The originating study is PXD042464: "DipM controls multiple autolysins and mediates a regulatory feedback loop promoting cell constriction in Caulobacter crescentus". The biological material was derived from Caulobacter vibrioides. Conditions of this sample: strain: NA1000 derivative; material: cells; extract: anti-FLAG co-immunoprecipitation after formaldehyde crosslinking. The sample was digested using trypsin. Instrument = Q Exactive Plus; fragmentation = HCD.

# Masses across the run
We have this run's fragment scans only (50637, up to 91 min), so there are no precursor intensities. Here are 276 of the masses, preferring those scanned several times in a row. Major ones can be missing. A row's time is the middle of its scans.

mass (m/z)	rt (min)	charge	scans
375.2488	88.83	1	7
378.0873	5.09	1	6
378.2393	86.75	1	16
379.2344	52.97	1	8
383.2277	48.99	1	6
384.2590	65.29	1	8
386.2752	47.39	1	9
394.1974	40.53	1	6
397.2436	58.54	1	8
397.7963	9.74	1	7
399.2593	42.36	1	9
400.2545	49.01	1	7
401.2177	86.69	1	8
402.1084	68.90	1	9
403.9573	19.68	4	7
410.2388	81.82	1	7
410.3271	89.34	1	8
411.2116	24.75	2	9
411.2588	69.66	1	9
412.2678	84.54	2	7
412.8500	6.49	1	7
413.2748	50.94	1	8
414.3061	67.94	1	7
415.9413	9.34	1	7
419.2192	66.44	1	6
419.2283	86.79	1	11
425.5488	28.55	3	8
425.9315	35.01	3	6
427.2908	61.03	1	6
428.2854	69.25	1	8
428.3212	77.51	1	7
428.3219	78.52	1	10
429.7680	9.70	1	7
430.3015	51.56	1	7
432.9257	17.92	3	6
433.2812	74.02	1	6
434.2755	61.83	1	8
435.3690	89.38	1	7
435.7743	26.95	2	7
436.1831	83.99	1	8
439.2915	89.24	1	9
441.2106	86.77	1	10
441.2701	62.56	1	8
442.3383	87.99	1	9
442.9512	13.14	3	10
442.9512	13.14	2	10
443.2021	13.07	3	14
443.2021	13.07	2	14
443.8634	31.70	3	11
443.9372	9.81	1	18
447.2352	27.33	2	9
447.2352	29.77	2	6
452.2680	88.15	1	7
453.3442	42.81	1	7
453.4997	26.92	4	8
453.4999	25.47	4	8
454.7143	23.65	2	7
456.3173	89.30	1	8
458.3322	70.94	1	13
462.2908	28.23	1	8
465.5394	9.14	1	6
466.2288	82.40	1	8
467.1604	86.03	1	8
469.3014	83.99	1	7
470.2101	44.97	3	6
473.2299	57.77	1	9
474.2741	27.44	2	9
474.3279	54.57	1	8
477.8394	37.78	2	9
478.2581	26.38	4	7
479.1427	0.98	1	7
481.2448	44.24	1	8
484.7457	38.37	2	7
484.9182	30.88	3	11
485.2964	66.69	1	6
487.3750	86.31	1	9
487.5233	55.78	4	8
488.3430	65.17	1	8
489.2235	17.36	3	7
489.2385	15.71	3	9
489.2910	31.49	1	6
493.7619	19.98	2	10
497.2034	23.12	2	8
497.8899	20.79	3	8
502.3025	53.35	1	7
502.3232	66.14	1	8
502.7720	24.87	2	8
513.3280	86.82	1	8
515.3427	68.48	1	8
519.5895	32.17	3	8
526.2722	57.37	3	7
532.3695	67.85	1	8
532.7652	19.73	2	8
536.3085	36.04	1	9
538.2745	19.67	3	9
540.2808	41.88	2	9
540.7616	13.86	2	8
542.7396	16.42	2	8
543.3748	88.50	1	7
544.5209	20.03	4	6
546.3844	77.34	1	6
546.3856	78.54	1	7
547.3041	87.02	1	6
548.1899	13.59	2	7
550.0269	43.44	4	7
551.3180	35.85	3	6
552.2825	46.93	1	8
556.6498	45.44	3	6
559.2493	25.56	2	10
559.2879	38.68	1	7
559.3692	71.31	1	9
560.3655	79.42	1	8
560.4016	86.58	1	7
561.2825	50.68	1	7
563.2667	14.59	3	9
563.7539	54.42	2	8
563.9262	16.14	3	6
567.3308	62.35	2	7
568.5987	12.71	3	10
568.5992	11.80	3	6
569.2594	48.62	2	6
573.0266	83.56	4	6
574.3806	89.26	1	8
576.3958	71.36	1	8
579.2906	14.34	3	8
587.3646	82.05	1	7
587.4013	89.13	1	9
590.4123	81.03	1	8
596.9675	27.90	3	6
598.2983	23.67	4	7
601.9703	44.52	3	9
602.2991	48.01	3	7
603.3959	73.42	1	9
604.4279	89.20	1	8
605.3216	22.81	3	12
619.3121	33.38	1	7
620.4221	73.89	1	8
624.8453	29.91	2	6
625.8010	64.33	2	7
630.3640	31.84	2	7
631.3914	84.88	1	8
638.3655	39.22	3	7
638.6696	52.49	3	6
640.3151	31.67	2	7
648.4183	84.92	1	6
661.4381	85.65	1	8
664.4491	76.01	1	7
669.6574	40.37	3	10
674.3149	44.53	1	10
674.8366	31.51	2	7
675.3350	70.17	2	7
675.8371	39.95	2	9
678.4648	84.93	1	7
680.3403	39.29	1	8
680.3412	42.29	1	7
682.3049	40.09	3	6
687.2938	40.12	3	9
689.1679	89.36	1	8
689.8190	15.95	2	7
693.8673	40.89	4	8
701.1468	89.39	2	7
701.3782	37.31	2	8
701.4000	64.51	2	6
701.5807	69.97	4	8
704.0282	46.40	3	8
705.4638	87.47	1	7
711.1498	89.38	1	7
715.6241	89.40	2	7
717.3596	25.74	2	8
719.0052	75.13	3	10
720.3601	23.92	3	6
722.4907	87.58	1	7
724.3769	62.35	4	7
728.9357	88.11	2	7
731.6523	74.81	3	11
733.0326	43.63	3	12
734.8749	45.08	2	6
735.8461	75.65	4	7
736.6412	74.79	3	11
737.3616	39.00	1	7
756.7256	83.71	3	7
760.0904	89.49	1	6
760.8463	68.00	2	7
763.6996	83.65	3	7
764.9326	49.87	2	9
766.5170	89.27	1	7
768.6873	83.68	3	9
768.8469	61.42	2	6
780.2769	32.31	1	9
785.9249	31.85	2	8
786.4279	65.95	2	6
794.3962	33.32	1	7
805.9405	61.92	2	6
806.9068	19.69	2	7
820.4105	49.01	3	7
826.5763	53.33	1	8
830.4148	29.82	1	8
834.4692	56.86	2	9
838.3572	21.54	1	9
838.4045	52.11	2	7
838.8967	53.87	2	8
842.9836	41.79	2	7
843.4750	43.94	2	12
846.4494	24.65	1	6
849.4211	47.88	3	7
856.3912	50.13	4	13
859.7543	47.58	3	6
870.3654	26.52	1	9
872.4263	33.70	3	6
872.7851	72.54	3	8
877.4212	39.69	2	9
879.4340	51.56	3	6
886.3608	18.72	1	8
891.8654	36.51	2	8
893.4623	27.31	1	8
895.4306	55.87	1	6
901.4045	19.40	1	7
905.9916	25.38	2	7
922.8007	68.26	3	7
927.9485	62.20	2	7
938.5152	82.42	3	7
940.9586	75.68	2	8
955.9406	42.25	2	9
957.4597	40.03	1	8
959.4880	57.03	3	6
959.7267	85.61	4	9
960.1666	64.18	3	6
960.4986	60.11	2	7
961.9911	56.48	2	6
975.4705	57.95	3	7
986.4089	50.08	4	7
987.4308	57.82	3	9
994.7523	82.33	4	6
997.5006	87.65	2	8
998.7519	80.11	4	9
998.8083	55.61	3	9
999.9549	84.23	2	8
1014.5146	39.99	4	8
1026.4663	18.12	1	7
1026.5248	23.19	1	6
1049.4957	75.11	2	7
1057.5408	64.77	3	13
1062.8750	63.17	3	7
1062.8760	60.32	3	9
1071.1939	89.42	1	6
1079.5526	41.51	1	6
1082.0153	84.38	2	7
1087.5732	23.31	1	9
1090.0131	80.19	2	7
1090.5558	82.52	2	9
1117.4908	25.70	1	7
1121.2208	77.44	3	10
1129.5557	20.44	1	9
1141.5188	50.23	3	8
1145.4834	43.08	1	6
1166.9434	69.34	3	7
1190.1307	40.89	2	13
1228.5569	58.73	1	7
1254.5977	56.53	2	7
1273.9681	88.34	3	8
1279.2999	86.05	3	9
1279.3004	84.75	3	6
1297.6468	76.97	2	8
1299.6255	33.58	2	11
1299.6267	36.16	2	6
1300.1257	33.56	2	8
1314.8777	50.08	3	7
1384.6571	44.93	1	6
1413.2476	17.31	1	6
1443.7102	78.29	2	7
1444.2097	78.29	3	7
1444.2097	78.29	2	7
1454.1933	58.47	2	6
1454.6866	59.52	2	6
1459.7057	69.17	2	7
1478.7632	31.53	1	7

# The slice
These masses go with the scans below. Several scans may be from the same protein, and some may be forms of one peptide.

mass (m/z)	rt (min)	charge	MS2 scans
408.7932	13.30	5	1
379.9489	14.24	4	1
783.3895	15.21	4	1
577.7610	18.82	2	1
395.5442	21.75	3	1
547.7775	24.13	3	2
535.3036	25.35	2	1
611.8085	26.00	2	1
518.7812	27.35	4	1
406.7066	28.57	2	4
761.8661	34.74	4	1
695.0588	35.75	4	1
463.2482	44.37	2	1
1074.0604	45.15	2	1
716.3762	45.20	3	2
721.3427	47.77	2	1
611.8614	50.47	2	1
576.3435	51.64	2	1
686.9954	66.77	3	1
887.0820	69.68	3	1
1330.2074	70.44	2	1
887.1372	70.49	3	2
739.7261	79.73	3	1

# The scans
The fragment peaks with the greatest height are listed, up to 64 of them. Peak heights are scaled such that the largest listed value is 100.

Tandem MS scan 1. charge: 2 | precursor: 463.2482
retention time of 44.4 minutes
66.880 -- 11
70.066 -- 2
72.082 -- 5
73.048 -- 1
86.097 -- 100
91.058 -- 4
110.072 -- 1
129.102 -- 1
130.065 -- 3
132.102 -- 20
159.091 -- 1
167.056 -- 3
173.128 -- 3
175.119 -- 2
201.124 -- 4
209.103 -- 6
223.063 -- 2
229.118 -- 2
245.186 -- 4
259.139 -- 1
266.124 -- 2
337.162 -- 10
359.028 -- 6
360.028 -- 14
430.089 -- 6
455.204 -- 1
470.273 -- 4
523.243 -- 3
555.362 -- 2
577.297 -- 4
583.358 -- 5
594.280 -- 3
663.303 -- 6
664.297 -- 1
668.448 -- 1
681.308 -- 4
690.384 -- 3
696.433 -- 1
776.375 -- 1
Ion assignments:
| m/z | ion |
|---|---|
| 132.102 | y1 +L |
| 245.186 | y2 +L |
| 209.103 | b2 +AH |
| 337.162 | b3 +Q |
| 523.243 | b4 +W |
| 594.280 | b5 +A |
| 681.308 | b6 +S |
| 663.303 | b6-H2O |
| 173.128 | internal-SL-CO |
| 201.124 | internal-SL |
| 266.124 | internal-HQ |
| 86.097 | Imm-L/I |
| 110.072 | Imm-H |
| 159.091 | Imm-W |
Candidate sequences:
* AHQWASLL, 99%

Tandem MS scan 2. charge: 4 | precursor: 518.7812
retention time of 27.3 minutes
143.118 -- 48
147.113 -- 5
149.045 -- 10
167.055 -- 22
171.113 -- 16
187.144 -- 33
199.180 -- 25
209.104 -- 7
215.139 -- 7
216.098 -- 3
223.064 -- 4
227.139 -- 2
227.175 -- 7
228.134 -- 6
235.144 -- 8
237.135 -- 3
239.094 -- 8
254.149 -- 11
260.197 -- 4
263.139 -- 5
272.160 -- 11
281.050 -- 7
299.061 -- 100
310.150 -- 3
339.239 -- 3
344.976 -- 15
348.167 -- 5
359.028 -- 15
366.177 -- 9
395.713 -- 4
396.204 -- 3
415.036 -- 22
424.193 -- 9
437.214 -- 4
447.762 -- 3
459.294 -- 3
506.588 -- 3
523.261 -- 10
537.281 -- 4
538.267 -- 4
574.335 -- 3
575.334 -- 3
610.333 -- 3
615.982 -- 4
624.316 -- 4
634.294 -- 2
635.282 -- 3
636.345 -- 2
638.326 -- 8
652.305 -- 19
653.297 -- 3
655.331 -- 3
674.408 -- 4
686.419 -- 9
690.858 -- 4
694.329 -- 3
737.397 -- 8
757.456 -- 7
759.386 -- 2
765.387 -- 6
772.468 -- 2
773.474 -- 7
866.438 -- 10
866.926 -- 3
Ion assignments:
| m/z | ion |
|---|---|
| 147.113 | y1 +K |
| 260.197 | y2 +L |
| 459.294 | y4 +AQ |
| 686.419 | y7 +GGL |
| 757.456 | y8 +A |
| 447.762 | y9++ +H |
| 655.331 | y12++ +HYD |
| 690.858 | y13++ +A |
| 759.386 | y14++ +H |
| 506.588 | y14+++ |
| 866.926 | y16++ +NT |
| 615.982 | y17+++ +I |
| 227.175 | b2 +IL |
| 199.180 | a2 |
Candidate sequences:
* ILINTHAHYDHAGGLAQLK, 90%

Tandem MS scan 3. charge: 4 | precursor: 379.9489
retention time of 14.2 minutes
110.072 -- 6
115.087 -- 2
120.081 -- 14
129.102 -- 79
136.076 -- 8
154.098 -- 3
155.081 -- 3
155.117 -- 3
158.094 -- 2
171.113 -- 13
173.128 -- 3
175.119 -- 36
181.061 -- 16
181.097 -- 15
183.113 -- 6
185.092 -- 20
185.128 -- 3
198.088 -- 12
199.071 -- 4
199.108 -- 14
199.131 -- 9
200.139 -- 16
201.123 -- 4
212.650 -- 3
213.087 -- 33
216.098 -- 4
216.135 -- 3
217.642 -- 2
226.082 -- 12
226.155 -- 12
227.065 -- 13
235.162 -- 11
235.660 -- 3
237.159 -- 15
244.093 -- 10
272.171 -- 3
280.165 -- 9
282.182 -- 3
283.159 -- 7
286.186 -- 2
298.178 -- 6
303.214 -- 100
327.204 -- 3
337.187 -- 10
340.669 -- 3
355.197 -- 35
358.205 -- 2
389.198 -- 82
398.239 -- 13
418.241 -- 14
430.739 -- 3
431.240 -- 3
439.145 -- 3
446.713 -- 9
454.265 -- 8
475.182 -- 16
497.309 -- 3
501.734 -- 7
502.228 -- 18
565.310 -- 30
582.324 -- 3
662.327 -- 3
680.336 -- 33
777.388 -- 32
Ion assignments:
| m/z | ion |
|---|---|
| 175.119 | y1 +R |
| 303.214 | y2 +K |
| 418.241 | y3 +D |
| 565.310 | y4 +F |
| 283.159 | y4++ |
| 680.336 | y5 +D |
| 340.669 | y5++ |
| 777.388 | y6 +P |
| 389.198 | y6++ |
| 446.713 | y7++ +D |
| 200.139 | b2 +AK |
| 398.239 | b4 +PT |
| 497.309 | b5 +V |
| 158.094 | y1-NH3 |
| 286.186 | y2-NH3 |
| 662.327 | y5-H2O |
| 501.734 | y8-H2O++ |
| 502.228 | y8-NH3++ |
| 183.113 | b2-NH3 |
| 280.165 | b3-NH3 |
| 171.113 | internal-PT-CO |
| 173.128 | internal-TV-CO |
| 181.097 | internal-PT-H2O |
| 185.092 | internal-DP-CO |
| 199.108 | internal-PT |
| 201.123 | internal-TV |
| 213.087 | internal-DP |
| 216.098 | internal-QD-CO |
| 226.155 | internal-KP |
| 244.093 | internal-QD |
| 298.178 | internal-PTV |
| 327.204 | internal-KPT |
| 475.182 | internal-DPDF |
| 120.081 | Imm-F |
Candidate sequences:
* AKPTVQDPDFDKR, 98%

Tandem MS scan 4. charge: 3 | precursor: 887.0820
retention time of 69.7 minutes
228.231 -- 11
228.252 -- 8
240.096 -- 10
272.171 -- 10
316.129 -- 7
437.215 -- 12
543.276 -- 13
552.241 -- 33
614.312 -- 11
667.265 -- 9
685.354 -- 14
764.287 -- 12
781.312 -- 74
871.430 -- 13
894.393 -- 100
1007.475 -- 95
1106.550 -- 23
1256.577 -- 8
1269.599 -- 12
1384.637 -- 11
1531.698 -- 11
Ion assignments:
| m/z | ion |
|---|---|
| 437.215 | y3 +FDR |
| 552.241 | y4 +D |
| 667.265 | y5 +D |
| 781.312 | y6 +N |
| 894.393 | y7 +L |
| 1007.475 | y8 +I |
| 1106.550 | y9 +V |
| 1269.599 | y10 +Y |
| 1384.637 | y11 +D |
| 1531.698 | y12 +F |
| 543.276 | b5 |
| 614.312 | b6 +A |
| 685.354 | b7 +A |
| 871.430 | b8 +W |
| 764.287 | y6-NH3 |
| 316.129 | internal-WE |
Candidate sequences:
* AKDEVAAWEQFDYVILNDDFDR, 99%

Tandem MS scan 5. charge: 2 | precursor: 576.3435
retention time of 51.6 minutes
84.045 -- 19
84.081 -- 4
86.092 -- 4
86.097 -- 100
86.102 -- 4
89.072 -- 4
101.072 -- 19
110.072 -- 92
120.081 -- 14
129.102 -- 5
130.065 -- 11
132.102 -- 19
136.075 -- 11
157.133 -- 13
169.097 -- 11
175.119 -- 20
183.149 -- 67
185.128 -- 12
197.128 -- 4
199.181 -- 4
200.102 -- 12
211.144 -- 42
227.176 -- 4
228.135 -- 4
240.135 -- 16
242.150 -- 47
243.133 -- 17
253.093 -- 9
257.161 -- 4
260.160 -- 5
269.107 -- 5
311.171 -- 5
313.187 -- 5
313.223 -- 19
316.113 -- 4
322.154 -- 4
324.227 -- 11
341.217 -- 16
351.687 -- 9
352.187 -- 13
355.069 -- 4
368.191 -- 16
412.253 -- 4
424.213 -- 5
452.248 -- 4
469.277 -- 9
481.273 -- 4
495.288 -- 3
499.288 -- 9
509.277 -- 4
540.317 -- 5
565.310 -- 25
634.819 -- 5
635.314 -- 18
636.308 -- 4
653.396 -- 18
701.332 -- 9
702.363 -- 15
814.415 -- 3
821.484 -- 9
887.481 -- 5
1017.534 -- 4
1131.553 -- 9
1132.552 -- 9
Ion assignments:
| m/z | ion |
|---|---|
| 132.102 | y1 +L |
| 260.160 | y2 +Q |
| 499.288 | y5 +PAA |
| 185.128 | b2 +IA |
| 242.150 | b3 +G |
| 341.217 | b4 +V |
| 653.396 | b7 +LQA |
| 821.484 | b9 +PA |
| 243.133 | y2-NH3 |
| 313.187 | y3-H2O |
| 157.133 | a2 |
| 313.223 | a4 |
| 228.135 | internal-AGV |
| 240.135 | internal-APA |
| 311.171 | internal-APAA |
| 368.191 | internal-QAPA |
| 412.253 | internal-VLQA |
| 84.045 | Imm-Q-NH3 |
| 86.097 | Imm-L/I |
| 101.072 | Imm-Q |
Candidate sequences:
* IAGVLQAPAAQL, 95%

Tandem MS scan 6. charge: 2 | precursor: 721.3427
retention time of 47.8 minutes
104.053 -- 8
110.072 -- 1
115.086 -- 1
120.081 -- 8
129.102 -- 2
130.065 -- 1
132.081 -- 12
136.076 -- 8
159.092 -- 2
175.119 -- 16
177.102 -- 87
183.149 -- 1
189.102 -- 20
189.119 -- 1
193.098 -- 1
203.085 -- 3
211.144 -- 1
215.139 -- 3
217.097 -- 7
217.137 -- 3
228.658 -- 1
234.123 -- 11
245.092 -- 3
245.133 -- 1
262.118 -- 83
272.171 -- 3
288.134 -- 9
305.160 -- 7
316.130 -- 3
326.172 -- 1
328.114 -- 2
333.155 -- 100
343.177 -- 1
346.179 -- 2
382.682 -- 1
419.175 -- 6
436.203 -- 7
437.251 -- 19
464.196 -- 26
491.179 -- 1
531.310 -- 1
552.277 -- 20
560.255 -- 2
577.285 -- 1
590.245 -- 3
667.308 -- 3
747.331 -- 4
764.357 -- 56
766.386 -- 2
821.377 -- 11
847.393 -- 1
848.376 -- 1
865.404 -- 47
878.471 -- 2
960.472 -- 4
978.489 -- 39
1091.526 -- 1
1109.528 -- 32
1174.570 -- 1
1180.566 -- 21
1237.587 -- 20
Ion assignments: no assignments
Candidate sequences: no confident match

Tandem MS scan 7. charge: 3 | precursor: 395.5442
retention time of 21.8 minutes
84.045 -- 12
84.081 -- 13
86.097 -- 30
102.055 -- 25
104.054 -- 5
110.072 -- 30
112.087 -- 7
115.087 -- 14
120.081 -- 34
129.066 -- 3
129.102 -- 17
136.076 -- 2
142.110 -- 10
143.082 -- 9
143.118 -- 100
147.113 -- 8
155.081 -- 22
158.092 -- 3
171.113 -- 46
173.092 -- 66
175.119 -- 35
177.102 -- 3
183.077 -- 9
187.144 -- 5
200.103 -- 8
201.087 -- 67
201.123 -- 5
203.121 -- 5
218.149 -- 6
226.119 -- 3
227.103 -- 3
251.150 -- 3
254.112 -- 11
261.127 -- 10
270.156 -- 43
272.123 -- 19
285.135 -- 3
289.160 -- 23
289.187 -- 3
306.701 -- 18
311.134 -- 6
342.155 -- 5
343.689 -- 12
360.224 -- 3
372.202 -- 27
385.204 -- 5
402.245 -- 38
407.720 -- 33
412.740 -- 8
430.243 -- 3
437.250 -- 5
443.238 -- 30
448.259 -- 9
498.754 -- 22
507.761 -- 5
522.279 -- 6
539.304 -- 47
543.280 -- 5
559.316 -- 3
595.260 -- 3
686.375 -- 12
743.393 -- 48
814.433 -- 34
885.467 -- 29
Ion assignments:
| m/z | ion |
|---|---|
| 175.119 | y1 +R |
| 289.160 | y2 +N |
| 402.245 | y3 +L |
| 539.304 | y4 +H |
| 270.156 | y4++ |
| 686.375 | y5 +F |
| 343.689 | y5++ |
| 743.393 | y6 +G |
| 372.202 | y6++ |
| 814.433 | y7 +A |
| 407.720 | y7++ |
| 885.467 | y8 +A |
| 443.238 | y8++ |
| 507.761 | y9++ +E |
| 543.280 | y10++ +A |
| 171.113 | b2 +VA |
| 158.092 | y1-NH3 |
| 522.279 | y4-NH3 |
| 498.754 | y9-H2O++ |
| 143.118 | a2 |
| 115.087 | internal-AA-CO |
| 129.066 | internal-AG |
| 143.082 | internal-AA |
| 173.092 | internal-AE-CO |
| 183.077 | internal-AE-H2O |
| 200.103 | internal-AAG |
| 201.087 | internal-AE |
| 251.150 | internal-HL |
| 254.112 | internal-AEA-H2O |
| 272.123 | internal-AEA |
| 285.135 | internal-FH |
| 342.155 | internal-GFH |
| 84.045 | Imm-E-H2O |
| 86.097 | Imm-L/I |
| 102.055 | Imm-E |
| 110.072 | Imm-H |
| 112.087 | Imm-R-NH3 |
| 120.081 | Imm-F |
Candidate sequences:
* VAEAAGFHLNR, 99%

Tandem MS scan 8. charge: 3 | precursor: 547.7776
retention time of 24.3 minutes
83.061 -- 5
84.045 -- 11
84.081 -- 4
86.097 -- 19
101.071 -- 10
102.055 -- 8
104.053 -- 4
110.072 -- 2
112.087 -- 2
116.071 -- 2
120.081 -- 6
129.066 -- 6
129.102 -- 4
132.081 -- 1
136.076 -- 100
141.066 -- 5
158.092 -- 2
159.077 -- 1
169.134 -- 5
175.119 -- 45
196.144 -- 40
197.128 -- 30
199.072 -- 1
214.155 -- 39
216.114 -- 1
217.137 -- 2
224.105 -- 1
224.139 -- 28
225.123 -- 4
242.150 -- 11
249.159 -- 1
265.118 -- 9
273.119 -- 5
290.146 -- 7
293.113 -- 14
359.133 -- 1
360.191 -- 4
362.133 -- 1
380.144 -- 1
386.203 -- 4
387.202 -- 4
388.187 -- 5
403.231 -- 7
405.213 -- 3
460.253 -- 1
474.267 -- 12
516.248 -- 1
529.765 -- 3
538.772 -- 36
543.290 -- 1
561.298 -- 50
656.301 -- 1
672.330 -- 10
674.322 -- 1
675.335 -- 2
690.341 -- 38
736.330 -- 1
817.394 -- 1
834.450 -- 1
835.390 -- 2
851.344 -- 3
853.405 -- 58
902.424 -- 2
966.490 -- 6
Ion assignments: no assignments
Candidate sequences: none found
Several fragments fit a peptide of similar m/z: QLYESALDR, charge 2, m/z 547.78; its peaks: y1 175.119, b2 242.150, y2 290.146, y3 403.231, b3 405.213, y4 474.267, y5 561.298, y6 690.341, y7 853.405, y8 966.490

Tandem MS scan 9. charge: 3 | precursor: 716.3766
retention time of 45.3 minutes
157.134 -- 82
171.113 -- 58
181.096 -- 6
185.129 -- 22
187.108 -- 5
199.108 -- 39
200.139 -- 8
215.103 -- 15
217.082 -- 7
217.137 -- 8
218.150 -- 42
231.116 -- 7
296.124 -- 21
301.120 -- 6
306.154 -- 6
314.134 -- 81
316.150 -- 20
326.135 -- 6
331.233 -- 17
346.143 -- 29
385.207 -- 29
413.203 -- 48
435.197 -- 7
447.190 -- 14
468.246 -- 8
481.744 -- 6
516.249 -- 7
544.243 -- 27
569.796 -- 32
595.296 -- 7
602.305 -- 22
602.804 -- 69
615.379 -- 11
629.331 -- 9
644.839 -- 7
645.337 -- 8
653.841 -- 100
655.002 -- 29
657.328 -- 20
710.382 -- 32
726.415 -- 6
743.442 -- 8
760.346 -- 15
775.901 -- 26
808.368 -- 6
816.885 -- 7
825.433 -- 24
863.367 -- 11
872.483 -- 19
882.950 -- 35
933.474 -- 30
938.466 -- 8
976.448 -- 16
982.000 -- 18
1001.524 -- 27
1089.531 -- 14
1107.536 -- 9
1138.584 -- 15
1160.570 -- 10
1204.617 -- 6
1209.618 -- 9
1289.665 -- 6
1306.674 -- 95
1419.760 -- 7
Ion assignments:
| m/z | ion |
|---|---|
| 218.150 | y2 +AK |
| 331.233 | y3 +L |
| 615.379 | y6 +GNL |
| 743.442 | y7 +Q |
| 872.483 | y8 +E |
| 1001.524 | y9 +E |
| 1138.584 | y10 +H |
| 569.796 | y10++ |
| 1209.618 | y11 +A |
| 1306.674 | y12 +P |
| 653.841 | y12++ |
| 1419.760 | y13 +L |
| 710.382 | y13++ |
| 775.901 | y14++ +M |
| 825.433 | y15++ +V |
| 882.950 | y16++ +D |
| 933.474 | y17++ +T |
| 982.000 | y18++ +P |
| 655.002 | y18+++ |
| 185.129 | b2 +AI |
| 200.139 | y2-H2O |
| 726.415 | y7-NH3 |
| 644.839 | y12-H2O++ |
| 157.134 | a2 |
| 171.113 | internal-PT-CO |
| 181.096 | internal-PT-H2O |
| 187.108 | internal-DV-CO |
| 199.108 | internal-PT |
| 215.103 | internal-DV |
| 217.082 | internal-TD |
| 231.116 | internal-VM |
| 296.124 | internal-PTD-H2O |
| 306.154 | internal-PAH |
| 314.134 | internal-PTD |
| 316.150 | internal-TDV |
| 346.143 | internal-DVM |
| 413.203 | internal-PTDV |
| 435.197 | internal-PAHE |
| 447.190 | internal-TDVM |
| 544.243 | internal-PTDVM |
| 657.328 | internal-PTDVML |
| 645.337 | y12-H2O++ M+1 |
Candidate sequences:
* AIPTDVMLPAHEEQGNLLAK, 99%

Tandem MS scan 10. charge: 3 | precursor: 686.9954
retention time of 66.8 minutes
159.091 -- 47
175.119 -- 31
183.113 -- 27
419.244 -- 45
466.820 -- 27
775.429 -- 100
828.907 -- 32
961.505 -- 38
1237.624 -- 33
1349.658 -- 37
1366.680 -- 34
Ion assignments:
| m/z | ion |
|---|---|
| 175.119 | y1 +R |
| 419.244 | y3 +LM |
| 775.429 | y6 +GWL |
| 961.505 | y7 +W |
| 1237.624 | y9 +FE |
| 828.907 | y13++ |
| 159.091 | Imm-W |
Candidate sequences:
* IC[+57.0215]EPGHQFEWGWLLMR, 90%

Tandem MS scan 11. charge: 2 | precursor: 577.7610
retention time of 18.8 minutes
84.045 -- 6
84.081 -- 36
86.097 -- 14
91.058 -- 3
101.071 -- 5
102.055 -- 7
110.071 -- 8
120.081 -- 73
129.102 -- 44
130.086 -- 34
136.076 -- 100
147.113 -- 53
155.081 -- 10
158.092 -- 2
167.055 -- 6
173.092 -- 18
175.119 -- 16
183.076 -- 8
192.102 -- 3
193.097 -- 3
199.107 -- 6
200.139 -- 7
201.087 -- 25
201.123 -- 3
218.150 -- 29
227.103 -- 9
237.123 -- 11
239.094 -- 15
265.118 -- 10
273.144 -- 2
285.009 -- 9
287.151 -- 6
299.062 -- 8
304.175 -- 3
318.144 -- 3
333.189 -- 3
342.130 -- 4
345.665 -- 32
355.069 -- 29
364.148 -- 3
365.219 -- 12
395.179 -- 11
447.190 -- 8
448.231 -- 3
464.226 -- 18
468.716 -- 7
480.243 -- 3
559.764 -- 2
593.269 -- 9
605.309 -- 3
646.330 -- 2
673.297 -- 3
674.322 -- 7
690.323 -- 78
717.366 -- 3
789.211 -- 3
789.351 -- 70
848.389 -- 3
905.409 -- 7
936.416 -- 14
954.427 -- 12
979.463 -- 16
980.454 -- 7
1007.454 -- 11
Ion assignments:
| m/z | ion |
|---|---|
| 175.119 | y1 +R |
| 333.189 | y3 +SA |
| 464.226 | y4 +M |
| 593.269 | y5 +E |
| 690.323 | y6 +P |
| 345.665 | y6++ |
| 954.427 | y8 +YT |
| 201.087 | b2 +EA |
| 364.148 | b3 +Y |
| 158.092 | y1-NH3 |
| 673.297 | y6-NH3 |
| 936.416 | y8-H2O |
| 468.716 | y8-H2O++ |
| 1007.454 | y9-H2O |
| 183.076 | b2-H2O |
| 447.190 | b4-H2O |
| 102.055 | a1 |
| 173.092 | a2 |
| 84.045 | Imm-E-H2O |
| 136.076 | Imm-Y |
Candidate sequences:
* EAYTPEMSAR, 99%
Another precursor seems to contribute: FRGSPEDFAK, charge 2, m/z 577.29; its peaks: y1 147.113, y2 218.150, b2 304.175, y3 365.219, b4 448.231, y4 480.243, b6 674.322, b7 789.351

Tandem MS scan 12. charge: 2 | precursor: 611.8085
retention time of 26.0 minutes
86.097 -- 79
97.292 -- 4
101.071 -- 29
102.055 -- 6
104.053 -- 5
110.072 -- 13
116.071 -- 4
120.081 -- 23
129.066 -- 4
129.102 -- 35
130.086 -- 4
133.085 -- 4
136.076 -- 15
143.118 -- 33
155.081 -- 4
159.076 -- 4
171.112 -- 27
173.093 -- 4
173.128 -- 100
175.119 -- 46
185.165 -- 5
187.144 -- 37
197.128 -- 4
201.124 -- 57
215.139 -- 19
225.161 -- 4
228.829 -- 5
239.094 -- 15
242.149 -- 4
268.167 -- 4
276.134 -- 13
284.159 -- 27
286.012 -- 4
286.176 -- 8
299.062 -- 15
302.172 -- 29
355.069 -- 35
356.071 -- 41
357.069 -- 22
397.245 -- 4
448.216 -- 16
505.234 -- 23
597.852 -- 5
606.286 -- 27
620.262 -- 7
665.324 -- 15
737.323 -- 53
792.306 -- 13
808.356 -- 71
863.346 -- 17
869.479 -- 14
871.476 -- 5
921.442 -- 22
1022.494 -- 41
Ion assignments:
| m/z | ion |
|---|---|
| 175.119 | y1 +R |
| 448.216 | y4 +GTD |
| 505.234 | y5 +G |
| 606.286 | y6 +T |
| 737.323 | y7 +M |
| 808.356 | y8 +A |
| 921.442 | y9 +L |
| 1022.494 | y10 +T |
| 201.124 | b2 +TV |
| 302.172 | b3 +T |
| 284.159 | b3-H2O |
| 397.245 | b4-H2O |
| 173.128 | a2 |
| 159.076 | internal-TG |
| 187.144 | internal-TL-CO |
| 197.128 | internal-TL-H2O |
| 215.139 | internal-TL |
| 268.167 | internal-TLA-H2O |
| 286.176 | internal-TLA |
| 86.097 | Imm-L/I |
| 104.053 | Imm-M |
Candidate sequences:
* TVTLAMTGGTDR, 99%

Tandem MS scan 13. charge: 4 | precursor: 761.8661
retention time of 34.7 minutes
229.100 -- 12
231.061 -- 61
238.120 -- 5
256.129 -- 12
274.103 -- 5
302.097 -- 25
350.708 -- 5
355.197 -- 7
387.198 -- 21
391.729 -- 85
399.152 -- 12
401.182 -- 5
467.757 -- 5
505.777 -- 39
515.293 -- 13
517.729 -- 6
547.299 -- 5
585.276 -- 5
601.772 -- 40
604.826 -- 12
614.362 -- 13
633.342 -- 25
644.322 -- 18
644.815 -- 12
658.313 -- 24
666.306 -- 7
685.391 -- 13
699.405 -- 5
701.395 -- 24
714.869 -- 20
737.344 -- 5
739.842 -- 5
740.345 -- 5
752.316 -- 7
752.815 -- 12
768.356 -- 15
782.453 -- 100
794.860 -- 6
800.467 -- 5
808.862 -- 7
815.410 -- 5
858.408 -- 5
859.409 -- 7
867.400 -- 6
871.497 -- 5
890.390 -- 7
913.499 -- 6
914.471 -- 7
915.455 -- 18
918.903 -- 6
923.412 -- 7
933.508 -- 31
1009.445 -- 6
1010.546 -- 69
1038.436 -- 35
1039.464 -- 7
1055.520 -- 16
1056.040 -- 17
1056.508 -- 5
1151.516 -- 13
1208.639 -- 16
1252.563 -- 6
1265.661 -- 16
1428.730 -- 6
Ion assignments:
| m/z | ion |
|---|---|
| 387.198 | y3 +PDR |
| 515.293 | y4 +K |
| 614.362 | y5 +V |
| 685.391 | y6 +A |
| 782.453 | y7 +P |
| 391.729 | y7++ |
| 913.499 | y8 +M |
| 1010.546 | y9 +P |
| 505.777 | y9++ |
| 1208.639 | y11 +PT |
| 604.826 | y11++ |
| 1265.661 | y12 +G |
| 633.342 | y12++ |
| 1428.730 | y13 +Y |
| 714.869 | y13++ |
| 815.410 | y23+++ |
| 231.061 | b2 +DD |
| 302.097 | b3 +A |
| 399.152 | b4 +P |
| 752.316 | b15++ |
| 808.862 | b16++ +I |
| 890.390 | b17++ +Y |
| 918.903 | b18++ +G |
| 547.299 | y10-H2O++ |
| 1009.445 | b20-NH3++ |
| 274.103 | a3 |
| 229.100 | internal-PM |
| 238.120 | internal-GPT-H2O |
| 256.129 | internal-GPT |
| 752.815 | b15++ M+1 |
Candidate sequences:
* DDAPAMTAGHHIGDNIYGPTPMPAVKPDR, 99%

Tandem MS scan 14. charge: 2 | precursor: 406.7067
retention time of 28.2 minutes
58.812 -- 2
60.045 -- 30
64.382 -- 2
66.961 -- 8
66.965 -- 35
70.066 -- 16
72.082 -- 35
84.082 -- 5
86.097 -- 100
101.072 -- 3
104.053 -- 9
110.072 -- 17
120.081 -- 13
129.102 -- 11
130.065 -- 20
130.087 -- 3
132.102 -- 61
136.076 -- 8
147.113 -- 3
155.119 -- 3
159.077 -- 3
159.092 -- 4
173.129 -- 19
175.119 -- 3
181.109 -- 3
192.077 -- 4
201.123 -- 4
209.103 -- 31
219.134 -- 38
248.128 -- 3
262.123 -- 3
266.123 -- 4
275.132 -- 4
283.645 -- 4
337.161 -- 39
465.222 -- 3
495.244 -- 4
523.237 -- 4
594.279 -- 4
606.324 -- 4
Against scan 1, the neutral mass is about 113.08 Da lighter. The peaks in common include that scan's b2, b3, b4, b5 and y1.
Ion assignments:
| m/z | ion |
|---|---|
| 132.102 | y1 +L |
| 219.134 | y2 +S |
| 209.103 | b2 +AH |
| 337.161 | b3 +Q |
| 523.237 | b4 +W |
| 262.123 | b4++ |
| 594.279 | b5 +A |
| 201.123 | y2-H2O |
| 181.109 | a2 |
| 495.244 | a4 |
| 159.077 | internal-AS |
| 266.123 | internal-HQ |
| 60.045 | Imm-S |
| 86.097 | Imm-L/I |
| 101.072 | Imm-Q |
| 110.072 | Imm-H |
| 159.092 | Imm-W |
Candidate sequences:
* AHQWASL, 95%

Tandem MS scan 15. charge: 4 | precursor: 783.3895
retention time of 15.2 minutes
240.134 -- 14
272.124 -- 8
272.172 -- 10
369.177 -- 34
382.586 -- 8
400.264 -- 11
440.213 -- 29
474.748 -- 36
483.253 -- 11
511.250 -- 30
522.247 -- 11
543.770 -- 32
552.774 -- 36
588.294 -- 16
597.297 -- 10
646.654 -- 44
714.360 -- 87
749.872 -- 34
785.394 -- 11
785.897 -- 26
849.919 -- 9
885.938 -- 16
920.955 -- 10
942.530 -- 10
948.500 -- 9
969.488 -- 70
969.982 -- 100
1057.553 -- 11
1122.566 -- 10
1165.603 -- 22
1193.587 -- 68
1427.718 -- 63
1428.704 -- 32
Ion assignments: no assignments
Candidate sequences: no confident match

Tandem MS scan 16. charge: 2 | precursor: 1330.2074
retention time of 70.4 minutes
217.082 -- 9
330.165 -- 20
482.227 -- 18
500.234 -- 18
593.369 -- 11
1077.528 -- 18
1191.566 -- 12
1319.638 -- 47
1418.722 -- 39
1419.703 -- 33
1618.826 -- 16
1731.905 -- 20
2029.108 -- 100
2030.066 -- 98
Ion assignments:
| m/z | ion |
|---|---|
| 1077.528 | y10 |
| 1191.566 | y11 +N |
| 1319.638 | y13 +GA |
| 1418.722 | y14 +V |
| 1618.826 | y16 +TV |
| 1731.905 | y17 +L |
| 2029.108 | y20 +PTV |
| 217.082 | b2 +SE |
| 330.165 | b3 +L |
| 500.234 | b5-H2O |
Candidate sequences:
* SELSTIPTVLTVVGANPDAYAQAVSR, 90%

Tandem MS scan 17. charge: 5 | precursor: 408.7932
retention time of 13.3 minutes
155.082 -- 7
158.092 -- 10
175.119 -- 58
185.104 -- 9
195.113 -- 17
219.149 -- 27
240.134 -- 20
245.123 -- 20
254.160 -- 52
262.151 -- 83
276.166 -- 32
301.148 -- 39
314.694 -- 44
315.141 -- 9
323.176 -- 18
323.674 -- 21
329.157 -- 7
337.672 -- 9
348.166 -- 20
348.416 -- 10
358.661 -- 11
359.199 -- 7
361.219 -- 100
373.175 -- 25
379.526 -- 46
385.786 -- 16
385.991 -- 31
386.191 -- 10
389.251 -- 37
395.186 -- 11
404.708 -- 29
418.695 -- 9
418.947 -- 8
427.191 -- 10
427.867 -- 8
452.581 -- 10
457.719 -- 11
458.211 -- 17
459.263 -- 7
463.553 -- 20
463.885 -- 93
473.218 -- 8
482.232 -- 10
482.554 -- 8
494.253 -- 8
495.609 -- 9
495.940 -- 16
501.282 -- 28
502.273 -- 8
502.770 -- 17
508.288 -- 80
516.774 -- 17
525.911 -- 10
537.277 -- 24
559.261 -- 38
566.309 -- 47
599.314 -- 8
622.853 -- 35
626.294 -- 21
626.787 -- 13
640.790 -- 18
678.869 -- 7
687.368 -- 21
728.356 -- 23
Ion assignments:
| m/z | ion |
|---|---|
| 175.119 | y1 +R |
| 262.151 | y2 +S |
| 361.219 | y3 +V |
| 508.288 | y4 +F |
| 323.176 | y5++ +H |
| 404.708 | y6++ +Y |
| 379.526 | y9+++ +GRD |
| 626.294 | y10++ +D |
| 463.553 | y11+++ +H |
| 385.786 | y16^5 |
| 395.186 | b7++ |
| 559.261 | b10++ +DGR |
| 373.175 | b10+++ |
| 158.092 | y1-NH3 |
| 245.123 | y2-NH3 |
| 329.157 | internal-DGR |
| 537.277 | internal-PRPGE |
| 385.991 | y16^5 M+1 |
| 386.191 | y16^5 M+2 |
Candidate sequences:
* DPRPGEHDGRDYHFVSR, 99%

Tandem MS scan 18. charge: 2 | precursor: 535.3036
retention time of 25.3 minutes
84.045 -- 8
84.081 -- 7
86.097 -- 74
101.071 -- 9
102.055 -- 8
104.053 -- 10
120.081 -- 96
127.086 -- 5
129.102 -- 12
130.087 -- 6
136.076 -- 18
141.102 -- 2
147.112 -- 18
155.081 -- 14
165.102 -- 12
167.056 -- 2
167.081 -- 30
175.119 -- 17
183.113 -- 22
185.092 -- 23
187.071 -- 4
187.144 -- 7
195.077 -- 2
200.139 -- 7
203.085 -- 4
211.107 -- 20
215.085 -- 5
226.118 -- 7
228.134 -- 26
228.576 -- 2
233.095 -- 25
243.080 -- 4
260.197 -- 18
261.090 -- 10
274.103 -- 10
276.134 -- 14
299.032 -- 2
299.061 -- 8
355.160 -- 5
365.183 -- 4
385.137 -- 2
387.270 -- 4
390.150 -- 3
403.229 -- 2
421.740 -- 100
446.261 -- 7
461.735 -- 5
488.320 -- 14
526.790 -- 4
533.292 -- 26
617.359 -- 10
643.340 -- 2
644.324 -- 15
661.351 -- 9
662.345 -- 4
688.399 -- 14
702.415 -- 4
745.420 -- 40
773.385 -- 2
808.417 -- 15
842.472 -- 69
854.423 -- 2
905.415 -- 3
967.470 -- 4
Ion assignments:
| m/z | ion |
|---|---|
| 175.119 | y1 +R |
| 387.270 | y3 +LV |
| 488.320 | y4 +T |
| 617.359 | y5 +E |
| 688.399 | y6 +A |
| 745.420 | y7 +G |
| 842.472 | y8 +P |
| 421.740 | y8++ |
| 228.134 | b2 +LN |
| 211.107 | b2-NH3 |
| 365.183 | b4-NH3 |
| 200.139 | a2 |
| 526.790 | prec-NH3++ |
| 127.086 | internal-PG-CO |
| 155.081 | internal-PG |
| 226.118 | internal-PGA |
| 355.160 | internal-PGAE |
| 84.045 | Imm-E-H2O |
| 86.097 | Imm-L/I |
| 102.055 | Imm-E |
Candidate sequences:
* LNPGAETLVR, 99%

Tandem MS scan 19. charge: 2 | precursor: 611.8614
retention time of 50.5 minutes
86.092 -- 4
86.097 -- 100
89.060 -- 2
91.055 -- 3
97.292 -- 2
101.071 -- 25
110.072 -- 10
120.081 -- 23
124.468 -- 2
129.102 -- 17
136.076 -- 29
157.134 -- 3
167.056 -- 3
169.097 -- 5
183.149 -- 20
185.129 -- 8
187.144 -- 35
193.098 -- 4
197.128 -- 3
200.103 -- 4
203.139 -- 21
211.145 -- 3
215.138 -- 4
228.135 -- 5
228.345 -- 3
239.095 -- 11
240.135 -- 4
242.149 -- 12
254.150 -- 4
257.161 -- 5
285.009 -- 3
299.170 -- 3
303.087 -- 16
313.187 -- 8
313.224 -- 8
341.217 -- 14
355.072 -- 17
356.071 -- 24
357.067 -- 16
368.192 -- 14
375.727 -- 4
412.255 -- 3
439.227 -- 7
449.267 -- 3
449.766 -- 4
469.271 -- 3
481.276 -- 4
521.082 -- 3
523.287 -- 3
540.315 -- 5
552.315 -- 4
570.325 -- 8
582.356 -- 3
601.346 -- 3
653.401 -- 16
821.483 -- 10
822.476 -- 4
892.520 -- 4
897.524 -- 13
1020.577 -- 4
Relative to scan 5, this peptide measures about 71.04 Da heavier. The peaks in common include that scan's b2, b3, b4, b7 and b9. Shifted by that mass: that scan's y1 to 203.139 (y2 here), y5 to 570.325 (y6 here).
Ion assignments:
| m/z | ion |
|---|---|
| 203.139 | y2 +LA |
| 570.325 | y6 |
| 185.129 | b2 +IA |
| 242.149 | b3 +G |
| 341.217 | b4 +V |
| 582.356 | b6 +LQ |
| 653.401 | b7 +A |
| 821.483 | b9 +PA |
| 892.520 | b10 +A |
| 1020.577 | b11 +Q |
| 313.187 | y3-H2O |
| 157.134 | a2 |
| 313.224 | a4 |
| 228.135 | internal-AGV |
| 240.135 | internal-APA |
| 368.192 | internal-QAPA |
| 412.255 | internal-VLQA |
| 481.276 | internal-PAAQL |
| 86.097 | Imm-L/I |
| 101.071 | Imm-Q |
Candidate sequences:
* IAGVLQAPAAQLA, 99%

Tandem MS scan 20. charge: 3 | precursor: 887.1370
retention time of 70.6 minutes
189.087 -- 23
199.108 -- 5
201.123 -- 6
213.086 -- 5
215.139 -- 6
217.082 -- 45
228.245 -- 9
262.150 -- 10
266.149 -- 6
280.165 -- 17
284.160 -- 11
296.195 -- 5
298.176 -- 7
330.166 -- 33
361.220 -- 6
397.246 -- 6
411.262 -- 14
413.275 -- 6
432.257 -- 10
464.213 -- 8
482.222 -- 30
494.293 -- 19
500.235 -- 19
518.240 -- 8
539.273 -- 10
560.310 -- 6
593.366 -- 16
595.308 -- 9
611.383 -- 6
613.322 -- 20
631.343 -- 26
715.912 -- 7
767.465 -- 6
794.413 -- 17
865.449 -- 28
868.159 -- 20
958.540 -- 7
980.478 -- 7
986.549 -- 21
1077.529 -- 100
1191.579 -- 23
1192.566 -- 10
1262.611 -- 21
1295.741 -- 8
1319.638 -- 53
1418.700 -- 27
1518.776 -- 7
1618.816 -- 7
The same neutral mass as scan 16, in a different charge state and at about the same time. The peaks in common include scan 16's b2, b3, y10, y11, y13, y14 and y16.
Ion assignments:
| m/z | ion |
|---|---|
| 262.150 | y2 +SR |
| 361.220 | y3 +V |
| 432.257 | y4 +A |
| 560.310 | y5 +Q |
| 631.343 | y6 +A |
| 794.413 | y7 +Y |
| 865.449 | y8 +A |
| 980.478 | y9 +D |
| 1077.529 | y10 +P |
| 539.273 | y10++ |
| 1191.579 | y11 +N |
| 1262.611 | y12 +A |
| 1319.638 | y13 +G |
| 1418.700 | y14 +V |
| 1618.816 | y16 +TV |
| 217.082 | b2 +SE |
| 330.166 | b3 +L |
| 518.240 | b5 +ST |
| 482.222 | y9-NH3++ |
| 500.235 | b5-H2O |
| 613.322 | b6-H2O |
| 189.087 | a2 |
| 199.108 | internal-PT |
| 201.123 | internal-LS |
| 213.086 | internal-PD |
| 215.139 | internal-TI |
| 280.165 | internal-PTV-H2O |
| 298.176 | internal-PTV |
| 411.262 | internal-IPTV |
| 413.275 | internal-VLTV |
Candidate sequences:
* SELSTIPTVLTVVGANPDAYAQAVSR, 99%

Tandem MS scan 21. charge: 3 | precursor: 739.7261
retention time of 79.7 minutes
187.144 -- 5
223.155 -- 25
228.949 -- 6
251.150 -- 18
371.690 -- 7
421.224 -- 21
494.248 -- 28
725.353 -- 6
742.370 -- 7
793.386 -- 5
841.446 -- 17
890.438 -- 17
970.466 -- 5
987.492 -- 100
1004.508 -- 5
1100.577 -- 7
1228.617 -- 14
Ion assignments:
| m/z | ion |
|---|---|
| 793.386 | y7 |
| 890.438 | y8 +P |
| 987.492 | y9 +P |
| 494.248 | y9++ |
| 1100.577 | y10 +L |
| 742.370 | b8 |
| 841.446 | b9 +V |
| 1004.508 | b10 +Y |
| 970.466 | y9-NH3 |
| 725.353 | b8-NH3 |
Candidate sequences:
* QAGADSVLVYILPPSLAEMSR, 90%

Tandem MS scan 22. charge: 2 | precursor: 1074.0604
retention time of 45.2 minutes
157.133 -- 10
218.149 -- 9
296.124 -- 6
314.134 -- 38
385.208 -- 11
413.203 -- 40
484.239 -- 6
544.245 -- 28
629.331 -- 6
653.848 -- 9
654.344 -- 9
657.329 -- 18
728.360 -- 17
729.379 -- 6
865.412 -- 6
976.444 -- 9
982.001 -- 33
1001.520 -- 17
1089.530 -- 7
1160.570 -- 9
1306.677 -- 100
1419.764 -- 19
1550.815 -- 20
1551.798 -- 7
Same neutral mass as scan 9, in a different charge state and at about the same time. Recurring here: scan 9's y2, y9, y12, y12++, y13 and y18++.
Ion assignments:
| m/z | ion |
|---|---|
| 218.149 | y2 +AK |
| 1001.520 | y9 |
| 1306.677 | y12 +PAH |
| 653.848 | y12++ |
| 1419.764 | y13 +L |
| 1550.815 | y14 +M |
| 982.001 | y18++ |
| 728.360 | b7 |
| 157.133 | a2 |
| 296.124 | internal-PTD-H2O |
| 314.134 | internal-PTD |
| 413.203 | internal-PTDV |
| 544.245 | internal-PTDVM |
| 657.329 | internal-PTDVML |
| 654.344 | y12++ M+1 |
Candidate sequences:
* AIPTDVMLPAHEEQGNLLAK, 90%

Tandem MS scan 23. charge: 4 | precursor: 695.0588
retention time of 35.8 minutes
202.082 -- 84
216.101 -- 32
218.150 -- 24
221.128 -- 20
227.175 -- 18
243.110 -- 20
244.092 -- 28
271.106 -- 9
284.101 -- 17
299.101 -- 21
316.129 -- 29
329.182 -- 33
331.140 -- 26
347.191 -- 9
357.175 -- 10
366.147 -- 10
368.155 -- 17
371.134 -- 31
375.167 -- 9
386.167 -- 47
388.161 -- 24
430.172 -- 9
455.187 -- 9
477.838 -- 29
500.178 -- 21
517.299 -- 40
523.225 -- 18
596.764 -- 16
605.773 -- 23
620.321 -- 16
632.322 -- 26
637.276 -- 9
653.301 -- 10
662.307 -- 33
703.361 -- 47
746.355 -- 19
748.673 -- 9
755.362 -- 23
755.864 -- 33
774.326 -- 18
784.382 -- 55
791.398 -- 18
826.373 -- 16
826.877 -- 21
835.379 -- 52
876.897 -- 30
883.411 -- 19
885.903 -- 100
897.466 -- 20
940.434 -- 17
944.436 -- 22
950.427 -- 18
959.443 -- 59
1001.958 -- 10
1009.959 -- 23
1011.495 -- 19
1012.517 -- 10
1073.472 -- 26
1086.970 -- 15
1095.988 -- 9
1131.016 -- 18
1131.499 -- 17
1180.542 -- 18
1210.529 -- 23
Ion assignments:
| m/z | ion |
|---|---|
| 386.167 | y3 +HTE |
| 523.225 | y4 +H |
| 637.276 | y5 +N |
| 774.326 | y6 +H |
| 944.436 | y8 +GL |
| 1073.472 | y9 +E |
| 1210.529 | y10 +H |
| 605.773 | y10++ |
| 662.307 | y11++ +L |
| 755.362 | y13++ +SV |
| 835.379 | y14++ +C[+57.0215] |
| 885.903 | y15++ +T |
| 959.443 | y16++ +F |
| 1009.959 | y17++ +T |
| 1131.016 | y20++ +AGN |
| 202.082 | b2 +SN |
| 388.161 | b3 +W |
| 368.155 | y3-H2O |
| 596.764 | y10-H2O++ |
| 653.301 | y11-H2O++ |
| 746.355 | y13-H2O++ |
| 826.373 | y14-H2O++ |
| 876.897 | y15-H2O++ |
| 950.427 | y16-H2O++ |
| 1086.970 | y19-NH3++ |
| 371.134 | b3-NH3 |
| 500.178 | b4-NH3 |
| 243.110 | internal-AGN |
| 316.129 | internal-WE |
| 430.172 | internal-NWE |
| 755.864 | y13++ M+1 |
| 826.877 | y14-H2O++ M+1 |
Candidate sequences:
* SNWEAGNTFTC[+57.0215]SVLHEGLHNHHTE, 99%

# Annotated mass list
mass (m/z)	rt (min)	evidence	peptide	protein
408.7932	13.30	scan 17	DPRPGEHDGRDYHFVSR	gmk
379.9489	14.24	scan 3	AKPTVQDPDFDKR	Uncharacterized protein (A0A0H3C6P2)
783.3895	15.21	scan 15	unassigned	-
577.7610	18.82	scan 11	EAYTPEMSAR	Gluconate kinase (A0A0H3C6T3)
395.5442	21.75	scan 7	VAEAAGFHLNR	Phosphoserine phosphatase (A0A0H3C974)
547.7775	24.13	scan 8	unassigned	-
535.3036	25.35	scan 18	LNPGAETLVR	Phosphoserine phosphatase (A0A0H3C974)
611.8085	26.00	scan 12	TVTLAMTGGTDR	Aminopeptidase N (A0A0H3C9F4)
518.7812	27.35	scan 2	ILINTHAHYDHAGGLAQLK	Beta-lactamase, type II (A0A0H3C8I8)
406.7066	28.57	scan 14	AHQWASL	Uncharacterized protein (A0A0H3C6P2)
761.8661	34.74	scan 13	DDAPAMTAGHHIGDNIYGPTPMPAVKPDR	Beta-lactamase, type II (A0A0H3C8I8)
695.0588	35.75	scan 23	SNWEAGNTFTC[+57.0215]SVLHEGLHNHHTE	-
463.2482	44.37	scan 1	AHQWASLL	Uncharacterized protein (A0A0H3C6P2)
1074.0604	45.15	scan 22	AIPTDVMLPAHEEQGNLLAK	Beta-lactamase, type II (A0A0H3C8I8)
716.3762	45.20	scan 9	AIPTDVMLPAHEEQGNLLAK	Beta-lactamase, type II (A0A0H3C8I8)
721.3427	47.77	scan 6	unassigned	-
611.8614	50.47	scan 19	IAGVLQAPAAQLA	rplJ
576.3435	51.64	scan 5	IAGVLQAPAAQL	rplJ
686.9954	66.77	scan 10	IC[+57.0215]EPGHQFEWGWLLMR	N-acyl-D-glucosamine 2-epimerase (A0A0H3CCZ1)
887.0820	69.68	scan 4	AKDEVAAWEQFDYVILNDDFDR	gmk
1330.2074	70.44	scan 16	SELSTIPTVLTVVGANPDAYAQAVSR	Phosphoserine phosphatase (A0A0H3C974)
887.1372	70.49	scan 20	SELSTIPTVLTVVGANPDAYAQAVSR	Phosphoserine phosphatase (A0A0H3C974)
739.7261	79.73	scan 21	QAGADSVLVYILPPSLAEMSR	gmk

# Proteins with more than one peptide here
- Scans 1, 3 and 14: 3 peptides of Uncharacterized protein (CCNA_00375, A0A0H3C6P2). These scans cover residues 29-41 and 121-128 of its 129 residues.
- Scans 2, 9, 13 and 22: 3 peptides of Beta-lactamase, type II (CCNA_02223, A0A0H3C8I8). These scans cover residues 91-109, 121-149 and 227-246 of its 289 residues.
- Scans 4, 17 and 21: 3 peptides of Guanylate kinase (gmk, Q9A7N9). These scans cover residues 47-63, 118-138 and 158-179 of its 213 residues.
- Scans 5 and 19: 2 peptides of Large ribosomal subunit protein uL10 (rplJ, B8GZW1). These scans cover residues 148-160 of its 172 residues.
- Scans 7, 16, 18 and 20: 3 peptides of Phosphoserine phosphatase (CCNA_02182, A0A0H3C974). These scans cover residues 2-27, 150-159 and 182-192 of its 292 residues.